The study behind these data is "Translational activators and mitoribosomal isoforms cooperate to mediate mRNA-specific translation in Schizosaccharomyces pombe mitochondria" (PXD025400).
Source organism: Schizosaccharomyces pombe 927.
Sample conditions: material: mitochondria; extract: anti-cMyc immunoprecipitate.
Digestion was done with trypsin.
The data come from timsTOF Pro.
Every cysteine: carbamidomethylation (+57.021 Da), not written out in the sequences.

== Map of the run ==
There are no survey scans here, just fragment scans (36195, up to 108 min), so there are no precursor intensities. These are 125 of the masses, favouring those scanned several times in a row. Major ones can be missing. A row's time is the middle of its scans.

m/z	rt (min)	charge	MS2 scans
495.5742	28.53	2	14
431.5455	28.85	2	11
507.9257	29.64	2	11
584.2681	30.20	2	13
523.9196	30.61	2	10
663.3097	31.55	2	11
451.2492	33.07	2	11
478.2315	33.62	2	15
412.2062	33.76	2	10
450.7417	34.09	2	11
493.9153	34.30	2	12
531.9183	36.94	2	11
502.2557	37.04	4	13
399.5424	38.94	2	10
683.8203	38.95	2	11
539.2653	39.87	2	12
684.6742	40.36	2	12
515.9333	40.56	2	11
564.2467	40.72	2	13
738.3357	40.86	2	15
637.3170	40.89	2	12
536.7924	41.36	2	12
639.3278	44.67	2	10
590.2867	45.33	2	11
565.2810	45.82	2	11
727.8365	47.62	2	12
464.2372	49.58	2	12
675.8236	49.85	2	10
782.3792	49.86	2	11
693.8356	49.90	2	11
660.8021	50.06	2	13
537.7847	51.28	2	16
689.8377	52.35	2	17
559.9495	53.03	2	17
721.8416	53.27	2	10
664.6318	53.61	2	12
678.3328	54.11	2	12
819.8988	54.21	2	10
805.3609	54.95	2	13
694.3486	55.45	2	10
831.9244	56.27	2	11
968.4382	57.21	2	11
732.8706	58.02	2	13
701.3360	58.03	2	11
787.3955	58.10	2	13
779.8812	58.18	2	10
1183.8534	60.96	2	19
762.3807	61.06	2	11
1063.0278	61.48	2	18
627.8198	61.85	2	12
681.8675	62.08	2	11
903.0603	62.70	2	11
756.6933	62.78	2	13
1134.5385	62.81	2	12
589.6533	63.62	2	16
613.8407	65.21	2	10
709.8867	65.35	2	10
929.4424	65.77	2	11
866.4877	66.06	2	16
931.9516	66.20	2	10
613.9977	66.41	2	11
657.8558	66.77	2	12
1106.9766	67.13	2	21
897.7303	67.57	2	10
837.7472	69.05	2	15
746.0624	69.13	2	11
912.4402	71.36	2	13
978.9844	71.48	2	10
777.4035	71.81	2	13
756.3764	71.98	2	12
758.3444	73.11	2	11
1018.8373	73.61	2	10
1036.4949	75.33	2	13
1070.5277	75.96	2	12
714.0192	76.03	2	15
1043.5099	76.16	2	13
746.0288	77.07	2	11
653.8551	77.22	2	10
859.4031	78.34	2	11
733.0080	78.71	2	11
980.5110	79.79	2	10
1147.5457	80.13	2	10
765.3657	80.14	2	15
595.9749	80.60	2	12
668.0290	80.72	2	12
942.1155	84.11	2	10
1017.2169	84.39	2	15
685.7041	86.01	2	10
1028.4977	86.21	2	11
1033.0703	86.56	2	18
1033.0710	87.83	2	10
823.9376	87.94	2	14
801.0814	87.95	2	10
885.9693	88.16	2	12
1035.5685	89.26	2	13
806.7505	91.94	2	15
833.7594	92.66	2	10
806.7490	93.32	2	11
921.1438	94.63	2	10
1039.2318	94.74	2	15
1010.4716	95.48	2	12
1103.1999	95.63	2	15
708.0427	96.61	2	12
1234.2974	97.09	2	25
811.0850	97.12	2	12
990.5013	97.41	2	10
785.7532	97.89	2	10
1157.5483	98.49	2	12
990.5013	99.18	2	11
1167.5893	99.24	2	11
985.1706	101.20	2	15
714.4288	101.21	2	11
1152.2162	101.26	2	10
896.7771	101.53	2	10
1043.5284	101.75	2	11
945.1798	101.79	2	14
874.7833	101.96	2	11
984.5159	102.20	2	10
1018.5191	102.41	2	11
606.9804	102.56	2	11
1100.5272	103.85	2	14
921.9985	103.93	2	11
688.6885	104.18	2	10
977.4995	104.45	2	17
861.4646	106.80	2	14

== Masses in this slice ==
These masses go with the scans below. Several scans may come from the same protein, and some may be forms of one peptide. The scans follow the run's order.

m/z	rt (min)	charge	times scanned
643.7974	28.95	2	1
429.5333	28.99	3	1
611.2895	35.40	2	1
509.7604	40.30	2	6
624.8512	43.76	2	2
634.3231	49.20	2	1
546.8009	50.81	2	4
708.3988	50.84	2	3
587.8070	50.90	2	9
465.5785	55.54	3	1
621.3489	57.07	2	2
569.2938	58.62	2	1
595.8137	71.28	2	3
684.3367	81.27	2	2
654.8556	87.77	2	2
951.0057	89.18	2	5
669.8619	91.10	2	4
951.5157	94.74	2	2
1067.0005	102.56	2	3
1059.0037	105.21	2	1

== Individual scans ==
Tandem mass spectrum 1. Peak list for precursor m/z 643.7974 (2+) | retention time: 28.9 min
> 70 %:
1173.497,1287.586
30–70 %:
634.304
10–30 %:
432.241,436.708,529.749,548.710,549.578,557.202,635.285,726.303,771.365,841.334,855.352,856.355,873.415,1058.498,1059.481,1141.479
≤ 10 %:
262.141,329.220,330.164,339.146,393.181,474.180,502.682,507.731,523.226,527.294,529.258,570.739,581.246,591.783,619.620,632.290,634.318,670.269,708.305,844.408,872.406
Assignment: IDADTHSDVADK (very high)
From: Protein disulfide-isomerase C17H9.14c (SPAC17H9.14c, O13811)
Ion assignments:
* 1173.50 = y11
* 634.30 = y6
* 771.37 = y7
* 635.29 = p-NH3^2+
* 432.24 = y4
* 436.71 = y8^2+
* 529.75 = y10^2+
* 856.36 = b8 isotope
* 855.35 = b8
* 529.26 = y5-H2O
* 872.41 = y8
* 262.14 = y2
* 570.74 = b11^2+

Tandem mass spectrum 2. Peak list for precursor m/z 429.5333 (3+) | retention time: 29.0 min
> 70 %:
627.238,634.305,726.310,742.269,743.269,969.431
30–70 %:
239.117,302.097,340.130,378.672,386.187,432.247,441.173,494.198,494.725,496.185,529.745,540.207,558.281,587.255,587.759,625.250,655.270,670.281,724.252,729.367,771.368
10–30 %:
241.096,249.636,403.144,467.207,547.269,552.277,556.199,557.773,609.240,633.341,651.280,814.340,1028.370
Same neutral mass as scan 1, in a different charge state and at about the same time. Recurring here: that scan's y4, y6, y7 and y10^2+.
Assignment: IDADTHSDVADK (very high)
From: Protein disulfide-isomerase C17H9.14c (SPAC17H9.14c, O13811)
Ion assignments:
* 634.31 = y6
* 969.43 = y9-H2O
* 587.76 = y11^2+ isotope
* 587.26 = y11^2+
* 302.10 = DAD internal
* 771.37 = y7
* 432.25 = y4
* 386.19 = y7^2+
* 529.75 = y10^2+
* 441.17 = DTHS internal
* 403.14 = DADT internal
* 547.27 = y5

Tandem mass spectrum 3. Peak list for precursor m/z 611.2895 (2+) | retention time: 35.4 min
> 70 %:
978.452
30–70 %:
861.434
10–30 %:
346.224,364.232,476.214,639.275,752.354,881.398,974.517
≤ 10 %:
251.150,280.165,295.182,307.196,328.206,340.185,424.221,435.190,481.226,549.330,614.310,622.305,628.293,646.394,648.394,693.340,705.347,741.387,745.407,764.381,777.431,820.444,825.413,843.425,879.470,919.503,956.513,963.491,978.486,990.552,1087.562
Assignment: DKPELYEGDR (very high)
From: Protein disulfide-isomerase C17H9.14c (SPAC17H9.14c, O13811)
Ion assignments:
* 978.45 = y8
* 752.35 = y6
* 639.28 = y5
* 881.40 = y7
* 476.21 = y4
* 340.19 = PEL internal
* 481.23 = y8-NH3^2+

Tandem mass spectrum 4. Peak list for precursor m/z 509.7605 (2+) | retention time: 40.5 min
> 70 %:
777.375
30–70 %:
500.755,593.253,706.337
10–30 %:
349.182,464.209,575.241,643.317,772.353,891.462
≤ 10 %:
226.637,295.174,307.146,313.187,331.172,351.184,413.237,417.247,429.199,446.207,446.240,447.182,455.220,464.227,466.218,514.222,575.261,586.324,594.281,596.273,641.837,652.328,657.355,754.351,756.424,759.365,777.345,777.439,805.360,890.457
Assignment: QLALEDSSR (very high)
From: Protein disulfide-isomerase C17H9.14c (SPAC17H9.14c, O13811)
Ion assignments:
* 777.38 = y7
* 593.25 = y5
* 706.34 = y6
* 500.76 = p-H2O^2+
* 464.21 = y4
* 349.18 = y3
* 575.24 = y5-H2O
* 890.46 = y8
* 429.20 = ALED internal
* 447.18 = y4-NH3
* 759.37 = y7-H2O
* 295.17 = b3-H2O
* 652.33 = b6-H2O
* 331.17 = y3-H2O
* 313.19 = b3

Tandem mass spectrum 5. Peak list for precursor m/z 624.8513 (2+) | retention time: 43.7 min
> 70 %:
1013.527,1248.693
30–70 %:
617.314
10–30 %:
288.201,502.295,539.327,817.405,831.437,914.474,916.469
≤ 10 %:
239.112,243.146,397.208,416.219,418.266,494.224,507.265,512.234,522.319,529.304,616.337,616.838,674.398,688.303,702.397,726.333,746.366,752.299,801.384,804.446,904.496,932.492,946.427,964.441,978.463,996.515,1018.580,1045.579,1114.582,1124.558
Assignment: RLAPTYETLGK (very high)
From: Protein disulfide-isomerase C17H9.14c (SPAC17H9.14c, O13811)
Ion assignments:
* 1248.69 = p
* 539.33 = b5
* 831.44 = b7
* 914.47 = b8-H2O
* 702.40 = b6
* 418.27 = y4
* 674.40 = a6
* 1045.58 = b9
* 932.49 = b8
* 616.84 = p-NH3^2+ isotope
* 616.34 = p-NH3^2+
* 529.30 = y5-H2O
* 416.22 = b7^2+
* 397.21 = y7-H2O^2+

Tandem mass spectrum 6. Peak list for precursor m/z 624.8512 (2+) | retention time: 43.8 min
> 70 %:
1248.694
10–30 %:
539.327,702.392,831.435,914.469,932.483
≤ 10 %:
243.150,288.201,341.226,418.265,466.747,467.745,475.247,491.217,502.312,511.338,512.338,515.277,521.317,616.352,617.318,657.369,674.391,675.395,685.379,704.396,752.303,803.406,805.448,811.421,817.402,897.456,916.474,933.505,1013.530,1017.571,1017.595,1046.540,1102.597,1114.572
The same precursor as scan 5 and at about the same time. Shared peaks include scan 5's b5, b6, b7, b8 and y4.
Assignment: RLAPTYETLGK (very high)
From: Protein disulfide-isomerase C17H9.14c (SPAC17H9.14c, O13811)
Ion assignments:
* 1248.69 = p
* 831.44 = b7
* 932.48 = b8
* 914.47 = b8-H2O
* 702.39 = b6
* 539.33 = b5
* 521.32 = b5-H2O
* 1102.60 = b10
* 341.23 = b3
* 418.27 = y4
* 466.75 = b8^2+
* 511.34 = a5
* 491.22 = PTYE internal
* 811.42 = y7

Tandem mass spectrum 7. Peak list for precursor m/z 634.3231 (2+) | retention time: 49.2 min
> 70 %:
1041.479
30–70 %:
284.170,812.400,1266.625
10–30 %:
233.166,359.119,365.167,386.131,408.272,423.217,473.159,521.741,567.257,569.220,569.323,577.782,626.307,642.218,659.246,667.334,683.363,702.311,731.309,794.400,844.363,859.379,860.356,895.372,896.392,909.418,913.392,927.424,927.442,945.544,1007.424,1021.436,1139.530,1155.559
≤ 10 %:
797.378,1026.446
Assignment: ILNDENWVHK (very high)
From: Protein disulfide-isomerase C17H9.14c (SPAC17H9.14c, O13811)
Ion assignments:
* 1041.48 = y8
* 812.40 = y6
* 284.17 = y2
* 927.42 = y7
* 569.32 = y4
* 359.12 = NDE internal
* 473.16 = NDEN internal
* 683.36 = y5
* 794.40 = y6-H2O
* 577.78 = y9^2+
* 909.42 = y7-H2O

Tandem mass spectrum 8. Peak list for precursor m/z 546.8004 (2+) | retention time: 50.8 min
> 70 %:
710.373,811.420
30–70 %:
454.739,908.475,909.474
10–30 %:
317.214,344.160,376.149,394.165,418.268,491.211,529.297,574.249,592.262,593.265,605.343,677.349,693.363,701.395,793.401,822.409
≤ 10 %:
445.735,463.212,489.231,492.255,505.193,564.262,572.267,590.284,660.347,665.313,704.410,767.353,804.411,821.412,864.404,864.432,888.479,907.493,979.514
Assignment: LAPTYETLGK (very high)
From: Protein disulfide-isomerase C17H9.14c (SPAC17H9.14c, O13811)
Ion assignments:
* 811.42 = y7
* 710.37 = y6
* 908.48 = y8
* 454.74 = y8^2+
* 394.17 = TYE internal
* 418.27 = y4
* 793.40 = y7-H2O
* 592.26 = PTYET internal
* 317.21 = y3
* 376.15 = TYE-H2O internal
* 491.21 = PTYE internal
* 529.30 = y5-H2O
* 445.74 = y8-H2O^2+
* 979.51 = y9

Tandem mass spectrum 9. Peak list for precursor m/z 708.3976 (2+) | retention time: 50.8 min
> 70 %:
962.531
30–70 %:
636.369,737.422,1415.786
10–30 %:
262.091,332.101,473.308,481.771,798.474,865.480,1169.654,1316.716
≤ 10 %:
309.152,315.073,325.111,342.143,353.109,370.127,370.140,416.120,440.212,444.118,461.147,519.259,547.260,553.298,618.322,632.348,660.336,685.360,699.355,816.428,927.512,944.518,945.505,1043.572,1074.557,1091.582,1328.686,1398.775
Assignment: VFKNEPNVEIVK (high)
From: Protein disulfide-isomerase C17H9.14c (SPAC17H9.14c, O13811)
Ion assignments:
* 1415.79 = p
* 798.47 = y7
* 1169.65 = y10
* 1316.72 = y11
* 618.32 = b5
* 927.51 = y8

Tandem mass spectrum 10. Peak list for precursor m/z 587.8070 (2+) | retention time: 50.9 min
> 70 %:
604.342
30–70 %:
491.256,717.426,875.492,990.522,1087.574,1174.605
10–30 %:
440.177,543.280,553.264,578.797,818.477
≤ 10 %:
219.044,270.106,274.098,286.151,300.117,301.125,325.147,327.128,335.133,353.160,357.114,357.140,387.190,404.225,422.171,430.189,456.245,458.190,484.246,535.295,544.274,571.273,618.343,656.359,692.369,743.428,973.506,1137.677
Assignment: SPDGTLLSTAGR (very high)
From: Protein disulfide-isomerase C17H9.14c (SPAC17H9.14c, O13811)
Ion assignments:
* 604.34 = y6
* 1174.61 = p
* 717.43 = y7
* 875.49 = y9
* 491.26 = y5
* 1087.57 = y11
* 990.52 = y10
* 818.48 = y8
* 553.26 = b6-H2O
* 578.80 = p-H2O^2+
* 543.28 = a6
* 440.18 = b5-H2O
* 404.23 = y4
* 571.27 = b6
* 458.19 = b5
* 357.14 = b4
* 973.51 = y10-NH3
* 270.11 = PDG internal
* 387.19 = DGTL internal
* 286.15 = y3-NH3
* 300.12 = b3

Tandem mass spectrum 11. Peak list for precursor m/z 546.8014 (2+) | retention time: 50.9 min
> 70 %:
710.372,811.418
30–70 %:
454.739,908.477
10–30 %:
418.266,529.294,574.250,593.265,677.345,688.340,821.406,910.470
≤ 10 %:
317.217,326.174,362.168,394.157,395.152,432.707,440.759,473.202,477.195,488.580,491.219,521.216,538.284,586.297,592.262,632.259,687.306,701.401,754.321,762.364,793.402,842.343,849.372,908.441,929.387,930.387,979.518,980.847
The same precursor as scan 8 and at about the same time. Shared peaks include that scan's y3, y4, y6, y7, y8, y8^2+ and y9.
Assignment: LAPTYETLGK (very high)
From: Protein disulfide-isomerase C17H9.14c (SPAC17H9.14c, O13811)
Ion assignments:
* 710.37 = y6
* 811.42 = y7
* 454.74 = y8^2+
* 908.48 = y8
* 418.27 = y4
* 529.29 = y5-H2O
* 592.26 = PTYET internal
* 317.22 = y3
* 979.52 = y9
* 793.40 = y7-H2O
* 538.28 = p-NH3^2+

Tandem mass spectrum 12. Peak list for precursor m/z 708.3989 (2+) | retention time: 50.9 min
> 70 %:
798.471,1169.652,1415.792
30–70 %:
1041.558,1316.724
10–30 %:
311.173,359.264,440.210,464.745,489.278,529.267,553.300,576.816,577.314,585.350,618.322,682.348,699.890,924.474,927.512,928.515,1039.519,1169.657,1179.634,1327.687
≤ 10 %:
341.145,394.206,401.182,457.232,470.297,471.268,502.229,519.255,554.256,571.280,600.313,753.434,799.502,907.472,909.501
The same precursor as scan 9 and at about the same time. Recurring here: scan 9's b5, y7, y8, y10 and y11.
Assignment: VFKNEPNVEIVK (very high)
From: Protein disulfide-isomerase C17H9.14c (SPAC17H9.14c, O13811)
Ion assignments:
* 1169.65 = y10
* 798.47 = y7
* 1415.79 = p
* 1316.72 = y11
* 1041.56 = y9
* 489.28 = b4
* 618.32 = b5
* 440.21 = EPNV internal
* 553.30 = PNVEI internal
* 699.89 = p-NH3^2+
* 1039.52 = b9-H2O
* 927.51 = y8
* 529.27 = b9^2+
* 359.26 = y3
* 311.17 = PNV internal
* 464.75 = b8^2+
* 471.27 = b4-H2O
* 909.50 = y8-H2O
* 470.30 = y4-H2O
* 341.15 = NEP internal
* 519.26 = FKNE internal
* 600.31 = b5-H2O

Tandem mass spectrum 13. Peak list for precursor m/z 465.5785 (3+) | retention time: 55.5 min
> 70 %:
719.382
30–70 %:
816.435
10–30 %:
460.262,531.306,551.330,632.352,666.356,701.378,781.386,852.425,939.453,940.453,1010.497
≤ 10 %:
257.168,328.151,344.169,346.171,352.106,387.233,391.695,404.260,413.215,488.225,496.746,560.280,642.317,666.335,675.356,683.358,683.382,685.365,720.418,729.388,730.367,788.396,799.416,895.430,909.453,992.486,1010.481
Assignment: SIALASADDFKTR (very high)
From: Protein disulfide-isomerase C17H9.14c (SPAC17H9.14c, O13811)
Ion assignments:
* 781.39 = y6
* 666.36 = y5
* 551.33 = y4
* 939.45 = y8
* 852.43 = y7
* 1010.50 = y9
* 701.38 = a8
* 404.26 = y3
* 992.49 = y9-H2O
* 496.75 = y9-H2O^2+
* 729.39 = b8
* 387.23 = y3-NH3
* 560.28 = b11^2+
Probably co-isolated: LPSTAVWR [z=2] - y4 531.31, y5 632.35, y6 719.38, y7 816.44

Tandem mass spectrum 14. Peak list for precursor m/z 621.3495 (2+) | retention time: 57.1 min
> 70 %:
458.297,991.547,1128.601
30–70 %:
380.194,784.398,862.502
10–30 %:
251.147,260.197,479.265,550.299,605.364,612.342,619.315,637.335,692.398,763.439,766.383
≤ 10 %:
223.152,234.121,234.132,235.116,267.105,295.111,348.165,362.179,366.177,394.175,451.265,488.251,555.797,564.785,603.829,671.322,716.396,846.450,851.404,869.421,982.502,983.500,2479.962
Assignment: LHEVASFPTIK (very high)
From: Protein disulfide-isomerase C17H9.14c (SPAC17H9.14c, O13811)
Ion assignments:
* 1128.60 = y10
* 458.30 = y4
* 991.55 = y9
* 862.50 = y8
* 380.19 = b3
* 784.40 = b7
* 251.15 = b2
* 550.30 = b5
* 763.44 = y7
* 637.34 = b6
* 766.38 = b7-H2O
* 260.20 = y2
* 619.32 = b6-H2O
* 605.36 = y5
* 479.27 = b4
* 612.34 = p-H2O^2+
* 692.40 = y6
* 223.15 = a2
* 451.27 = a4
* 348.17 = HEV-H2O internal
* 555.80 = y10-H2O^2+
* 983.50 = b9 isotope
* 982.50 = b9
* 362.18 = b3-H2O
* 366.18 = HEV internal

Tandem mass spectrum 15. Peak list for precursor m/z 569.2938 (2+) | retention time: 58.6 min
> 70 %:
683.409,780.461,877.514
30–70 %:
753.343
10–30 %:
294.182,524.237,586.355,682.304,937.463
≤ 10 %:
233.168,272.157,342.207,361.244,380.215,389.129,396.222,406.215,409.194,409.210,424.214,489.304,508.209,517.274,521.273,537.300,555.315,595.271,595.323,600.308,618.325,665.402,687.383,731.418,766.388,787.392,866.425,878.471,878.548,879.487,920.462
Compared with scan 13, this peptide measures about 257.14 Da lighter. Moved by the same mass: that scan's y4 to 294.18 (y2 here), y5 to 409.21 (y3 here), y6 to 524.24 (y4 here), y7 to 595.27 (y5 here), y8 to 682.30 (y6 here).
Assignment: SIALASADDFK (very high)
From: Protein disulfide-isomerase C17H9.14c (SPAC17H9.14c, O13811)
Ion assignments:
* 753.34 = y7
* 937.46 = y9
* 682.30 = y6
* 524.24 = y4
* 294.18 = y2
* 595.27 = y5
* 866.43 = y8
* 272.16 = b3
* 409.21 = y3
* 389.13 = SADD internal
Probably co-isolated: IFPPPPQTIK [z=2] - y3 361.24, y4 489.30, y5 586.36, y6 683.41, y7 780.46, y8 877.51

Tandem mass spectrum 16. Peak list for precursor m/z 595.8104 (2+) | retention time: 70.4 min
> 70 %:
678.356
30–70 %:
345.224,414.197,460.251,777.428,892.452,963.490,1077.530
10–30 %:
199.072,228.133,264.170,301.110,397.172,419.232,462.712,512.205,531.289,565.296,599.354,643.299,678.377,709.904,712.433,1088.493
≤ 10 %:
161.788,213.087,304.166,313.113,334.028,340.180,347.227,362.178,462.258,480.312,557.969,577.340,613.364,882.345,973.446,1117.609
Assignment: INADVFADIGR (very high)
From: Protein disulfide-isomerase C17H9.14c (SPAC17H9.14c, O13811)
Ion assignments:
* 678.36 = y6
* 777.43 = y7
* 345.22 = y3
* 892.45 = y8
* 460.25 = y4
* 963.49 = y9
* 1077.53 = y10
* 414.20 = b4
* 531.29 = y5
* 397.17 = b4-NH3
* 228.13 = b2

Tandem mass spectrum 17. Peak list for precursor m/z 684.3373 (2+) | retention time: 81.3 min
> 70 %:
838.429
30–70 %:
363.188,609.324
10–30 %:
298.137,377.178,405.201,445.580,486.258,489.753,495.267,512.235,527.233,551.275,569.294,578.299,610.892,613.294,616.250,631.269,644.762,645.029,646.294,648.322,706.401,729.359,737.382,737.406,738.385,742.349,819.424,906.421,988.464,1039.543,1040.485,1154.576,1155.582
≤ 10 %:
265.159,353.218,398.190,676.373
Assignment: DVDSLTQFVSEK (high)
From: Protein disulfide-isomerase C17H9.14c (SPAC17H9.14c, O13811)
Ion assignments:
* 838.43 = y7
* 609.32 = y5
* 363.19 = y3
* 512.24 = b5-H2O
* 737.38 = y6
* 906.42 = b8
* 988.46 = b9-NH3

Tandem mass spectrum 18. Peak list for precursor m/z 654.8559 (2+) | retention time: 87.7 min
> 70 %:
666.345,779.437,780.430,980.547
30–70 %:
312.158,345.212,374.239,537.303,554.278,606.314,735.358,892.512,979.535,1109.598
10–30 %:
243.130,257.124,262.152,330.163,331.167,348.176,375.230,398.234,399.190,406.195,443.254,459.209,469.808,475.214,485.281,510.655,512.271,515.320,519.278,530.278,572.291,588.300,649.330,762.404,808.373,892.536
Assignment: SLESLIEYINK (very high)
From: Protein disulfide-isomerase C17H9.14c (SPAC17H9.14c, O13811)
Ion assignments:
* 779.44 = y6
* 666.35 = y5
* 537.30 = y4
* 892.51 = y7
* 312.16 = b3-H2O
* 374.24 = y3
* 979.54 = y8
* 512.27 = b5-H2O
* 399.19 = b4-H2O
* 519.28 = LIEY internal
* 330.16 = b3
* 649.33 = y5-NH3
* 406.20 = IEY internal
* 530.28 = b5
* 762.40 = y6-NH3

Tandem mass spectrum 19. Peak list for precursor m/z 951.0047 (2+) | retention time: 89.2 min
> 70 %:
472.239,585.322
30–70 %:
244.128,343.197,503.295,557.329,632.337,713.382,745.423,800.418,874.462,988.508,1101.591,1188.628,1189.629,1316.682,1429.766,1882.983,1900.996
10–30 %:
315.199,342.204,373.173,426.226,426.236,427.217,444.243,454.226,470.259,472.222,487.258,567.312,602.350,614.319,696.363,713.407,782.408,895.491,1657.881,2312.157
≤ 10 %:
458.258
Assignment: SGVVELQSLNELENTIR (very high)
From: Protein disulfide-isomerase C17H9.14c (SPAC17H9.14c, O13811)
Ion assignments:
* 472.24 = b5
* 585.32 = b6
* 1901.00 = p
* 988.51 = y8
* 343.20 = b4
* 1101.59 = y9
* 632.34 = y5
* 745.42 = y6
* 503.30 = y4
* 1188.63 = y10
* 800.42 = b8
* 874.46 = y7
* 244.13 = b3
* 557.33 = a6
* 1316.68 = y11
* 1429.77 = y12
* 713.38 = b7
* 470.26 = VELQ internal
* 895.49 = b9-H2O
* 1657.88 = y14
* 567.31 = b6-H2O
* 444.24 = a5
* 614.32 = y5-H2O
* 782.41 = b8-H2O
* 696.36 = b7-NH3
* 342.20 = VEL internal
* 454.23 = b5-H2O

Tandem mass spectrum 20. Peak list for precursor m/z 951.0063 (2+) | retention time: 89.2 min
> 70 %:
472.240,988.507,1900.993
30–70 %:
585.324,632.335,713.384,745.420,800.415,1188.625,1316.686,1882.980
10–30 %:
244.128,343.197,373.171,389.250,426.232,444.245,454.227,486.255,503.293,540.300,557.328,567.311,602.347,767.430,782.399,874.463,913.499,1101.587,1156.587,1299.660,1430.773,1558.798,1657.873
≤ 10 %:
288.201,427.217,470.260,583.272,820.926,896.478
The same precursor as scan 19 and at about the same time. Recurring here: that scan's y5, y6, y7, y8, y9, y10, y11 and y14.
Assignment: SGVVELQSLNELENTIR (very high)
From: Protein disulfide-isomerase C17H9.14c (SPAC17H9.14c, O13811)
Ion assignments:
* 1900.99 = p
* 988.51 = y8
* 472.24 = b5
* 1188.63 = y10
* 585.32 = b6
* 1316.69 = y11
* 632.34 = y5
* 745.42 = y6
* 713.38 = b7
* 800.42 = b8
* 244.13 = b3
* 503.29 = y4
* 874.46 = y7
* 557.33 = a6
* 1101.59 = y9
* 343.20 = b4
* 782.40 = b8-H2O
* 454.23 = b5-H2O
* 913.50 = b9
* 1657.87 = y14
* 1156.59 = b11
* 1558.80 = y13
* 1299.66 = y11-NH3
* 444.25 = a5
* 389.25 = y3
* 567.31 = b6-H2O
* 288.20 = y2
* 470.26 = VELQ internal
* 896.48 = b9-NH3
* 820.93 = y14-NH3^2+

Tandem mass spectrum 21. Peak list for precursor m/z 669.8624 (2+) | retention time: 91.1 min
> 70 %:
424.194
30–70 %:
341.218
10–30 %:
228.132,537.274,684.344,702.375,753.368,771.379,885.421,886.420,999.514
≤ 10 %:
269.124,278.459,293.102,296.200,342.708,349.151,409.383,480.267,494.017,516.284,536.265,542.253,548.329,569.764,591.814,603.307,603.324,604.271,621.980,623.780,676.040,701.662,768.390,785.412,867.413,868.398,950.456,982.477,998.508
Assignment: LNILNSFLPGNH (very high)
From: Protein disulfide-isomerase C17H9.14c (SPAC17H9.14c, O13811)
Ion assignments:
* 424.19 = y4
* 341.22 = b3
* 771.38 = y7
* 684.34 = y6
* 537.27 = y5
* 228.13 = b2
* 885.42 = y8
* 753.37 = y7-H2O
* 868.40 = y8-NH3
* 998.51 = y9
* 867.41 = y8-H2O
* 269.12 = PGN internal
* 785.41 = b7-NH3
* 349.15 = NSF internal

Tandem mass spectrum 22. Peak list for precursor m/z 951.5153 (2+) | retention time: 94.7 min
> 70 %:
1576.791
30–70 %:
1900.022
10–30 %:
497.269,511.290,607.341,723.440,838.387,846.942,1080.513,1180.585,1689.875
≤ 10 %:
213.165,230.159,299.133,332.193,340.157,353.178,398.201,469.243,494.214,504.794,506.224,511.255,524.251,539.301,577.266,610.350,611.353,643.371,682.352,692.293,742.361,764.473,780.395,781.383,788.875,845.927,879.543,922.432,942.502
Assignment: IVLPSNVVELDSLNFDK (high)
From: Protein disulfide-isomerase C17H9.14c (SPAC17H9.14c, O13811)
Ion assignments:
* 1576.79 = y14
* 1689.88 = y15
* 838.39 = y7
* 497.27 = PSNVV internal
* 723.44 = b7
* 1080.51 = y9
* 607.34 = b6-NH3
* 398.20 = PSNV internal
* 299.13 = PSN internal
* 506.22 = y4-NH3
* 942.50 = p-H2O^2+
* 780.40 = y14-NH3^2+

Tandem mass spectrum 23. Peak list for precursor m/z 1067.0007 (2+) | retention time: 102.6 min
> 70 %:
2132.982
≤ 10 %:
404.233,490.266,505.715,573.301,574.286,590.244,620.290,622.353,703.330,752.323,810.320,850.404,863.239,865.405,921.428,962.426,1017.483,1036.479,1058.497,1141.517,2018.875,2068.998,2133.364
Assignment: IPTFDEFAAEFLDM[Oxidation]SNAAK (high)
From: Protein disulfide-isomerase C17H9.14c (SPAC17H9.14c, O13811)
Ion assignments:
* 2132.98 = p
* 703.33 = b6
* 574.29 = b5
* 865.41 = y8
* 752.32 = y7
* 490.27 = y5
* 1141.52 = y10
* 850.40 = b7
* 921.43 = b8
* 573.30 = y6-CH4SO

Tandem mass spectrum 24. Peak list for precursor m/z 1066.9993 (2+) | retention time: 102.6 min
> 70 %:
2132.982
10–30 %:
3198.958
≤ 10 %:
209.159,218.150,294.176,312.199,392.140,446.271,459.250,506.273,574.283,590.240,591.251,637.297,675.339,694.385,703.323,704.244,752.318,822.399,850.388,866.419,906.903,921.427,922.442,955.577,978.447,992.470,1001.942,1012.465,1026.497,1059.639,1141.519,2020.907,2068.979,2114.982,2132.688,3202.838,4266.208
Same precursor as scan 23 and at about the same time. Shared peaks include scan 23's b5, b6, b7, b8, y7 and y10.
Assignment: IPTFDEFAAEFLDM[Oxidation]SNAAK (high)
From: Protein disulfide-isomerase C17H9.14c (SPAC17H9.14c, O13811)
Ion assignments:
* 2132.98 = p
* 637.30 = y6
* 703.32 = b6
* 822.40 = a7
* 459.25 = b4
* 1012.47 = y9
* 752.32 = y7
* 1141.52 = y10
* 218.15 = y2
* 294.18 = b3-H2O
* 574.28 = b5
* 921.43 = b8
* 992.47 = b9
* 850.39 = b7
* 1001.94 = y18-NH3^2+

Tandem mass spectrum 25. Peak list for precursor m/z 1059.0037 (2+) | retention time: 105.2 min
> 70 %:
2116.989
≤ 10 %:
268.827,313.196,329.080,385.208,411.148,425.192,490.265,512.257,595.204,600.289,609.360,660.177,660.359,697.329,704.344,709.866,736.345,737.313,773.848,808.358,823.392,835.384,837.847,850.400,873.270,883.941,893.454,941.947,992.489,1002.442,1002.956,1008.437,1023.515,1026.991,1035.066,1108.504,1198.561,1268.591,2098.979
Relative to scan 24, the neutral mass is about 15.99 Da lighter. The peaks in common include that scan's b7 and b9. Shifted by that mass: scan 24's y7 to 736.35.
Assignment: IPTFDEFAAEFLDMSNAAK (high)
From: Protein disulfide-isomerase C17H9.14c (SPAC17H9.14c, O13811)
Ion assignments:
* 2116.99 = p
* 850.40 = b7
* 992.49 = b9
* 490.27 = y5
* 736.35 = y7
* 1108.50 = y10-NH3
* 1268.59 = b11

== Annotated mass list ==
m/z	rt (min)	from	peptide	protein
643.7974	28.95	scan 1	IDADTHSDVADK	SPAC17H9.14c
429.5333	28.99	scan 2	IDADTHSDVADK	SPAC17H9.14c
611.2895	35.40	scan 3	DKPELYEGDR	SPAC17H9.14c
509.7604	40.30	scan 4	QLALEDSSR	SPAC17H9.14c
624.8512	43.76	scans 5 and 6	RLAPTYETLGK	SPAC17H9.14c
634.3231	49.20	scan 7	ILNDENWVHK	SPAC17H9.14c
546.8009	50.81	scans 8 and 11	LAPTYETLGK	SPAC17H9.14c
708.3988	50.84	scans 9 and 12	VFKNEPNVEIVK	SPAC17H9.14c
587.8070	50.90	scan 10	SPDGTLLSTAGR	SPAC17H9.14c
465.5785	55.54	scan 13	SIALASADDFKTR	SPAC17H9.14c
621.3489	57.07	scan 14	LHEVASFPTIK	SPAC17H9.14c
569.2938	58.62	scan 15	SIALASADDFK	SPAC17H9.14c
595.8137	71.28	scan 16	INADVFADIGR	SPAC17H9.14c
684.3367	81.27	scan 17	DVDSLTQFVSEK	SPAC17H9.14c
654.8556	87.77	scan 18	SLESLIEYINK	SPAC17H9.14c
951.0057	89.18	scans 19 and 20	SGVVELQSLNELENTIR	SPAC17H9.14c
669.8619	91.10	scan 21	LNILNSFLPGNH	SPAC17H9.14c
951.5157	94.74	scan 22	IVLPSNVVELDSLNFDK	SPAC17H9.14c
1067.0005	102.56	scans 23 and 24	IPTFDEFAAEFLDM[Oxidation]SNAAK	SPAC17H9.14c
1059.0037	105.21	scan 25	IPTFDEFAAEFLDMSNAAK	SPAC17H9.14c

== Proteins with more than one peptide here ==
- Scans 1, 2, 3, 4, 5, 6, 7, 8, 9, 10, 11, 12, 13, 14, 15, 16, 17, 18, 19, 20, 21, 22, 23, 24 and 25: 18 peptides of Protein disulfide-isomerase C17H9.14c (SPAC17H9.14c, O13811). These scans cover residues 20-36, 79-90, 117-128, 136-152, 175-219, 227-247, 254-284, 293-301, 313-322 and 335-359 of its 359 residues.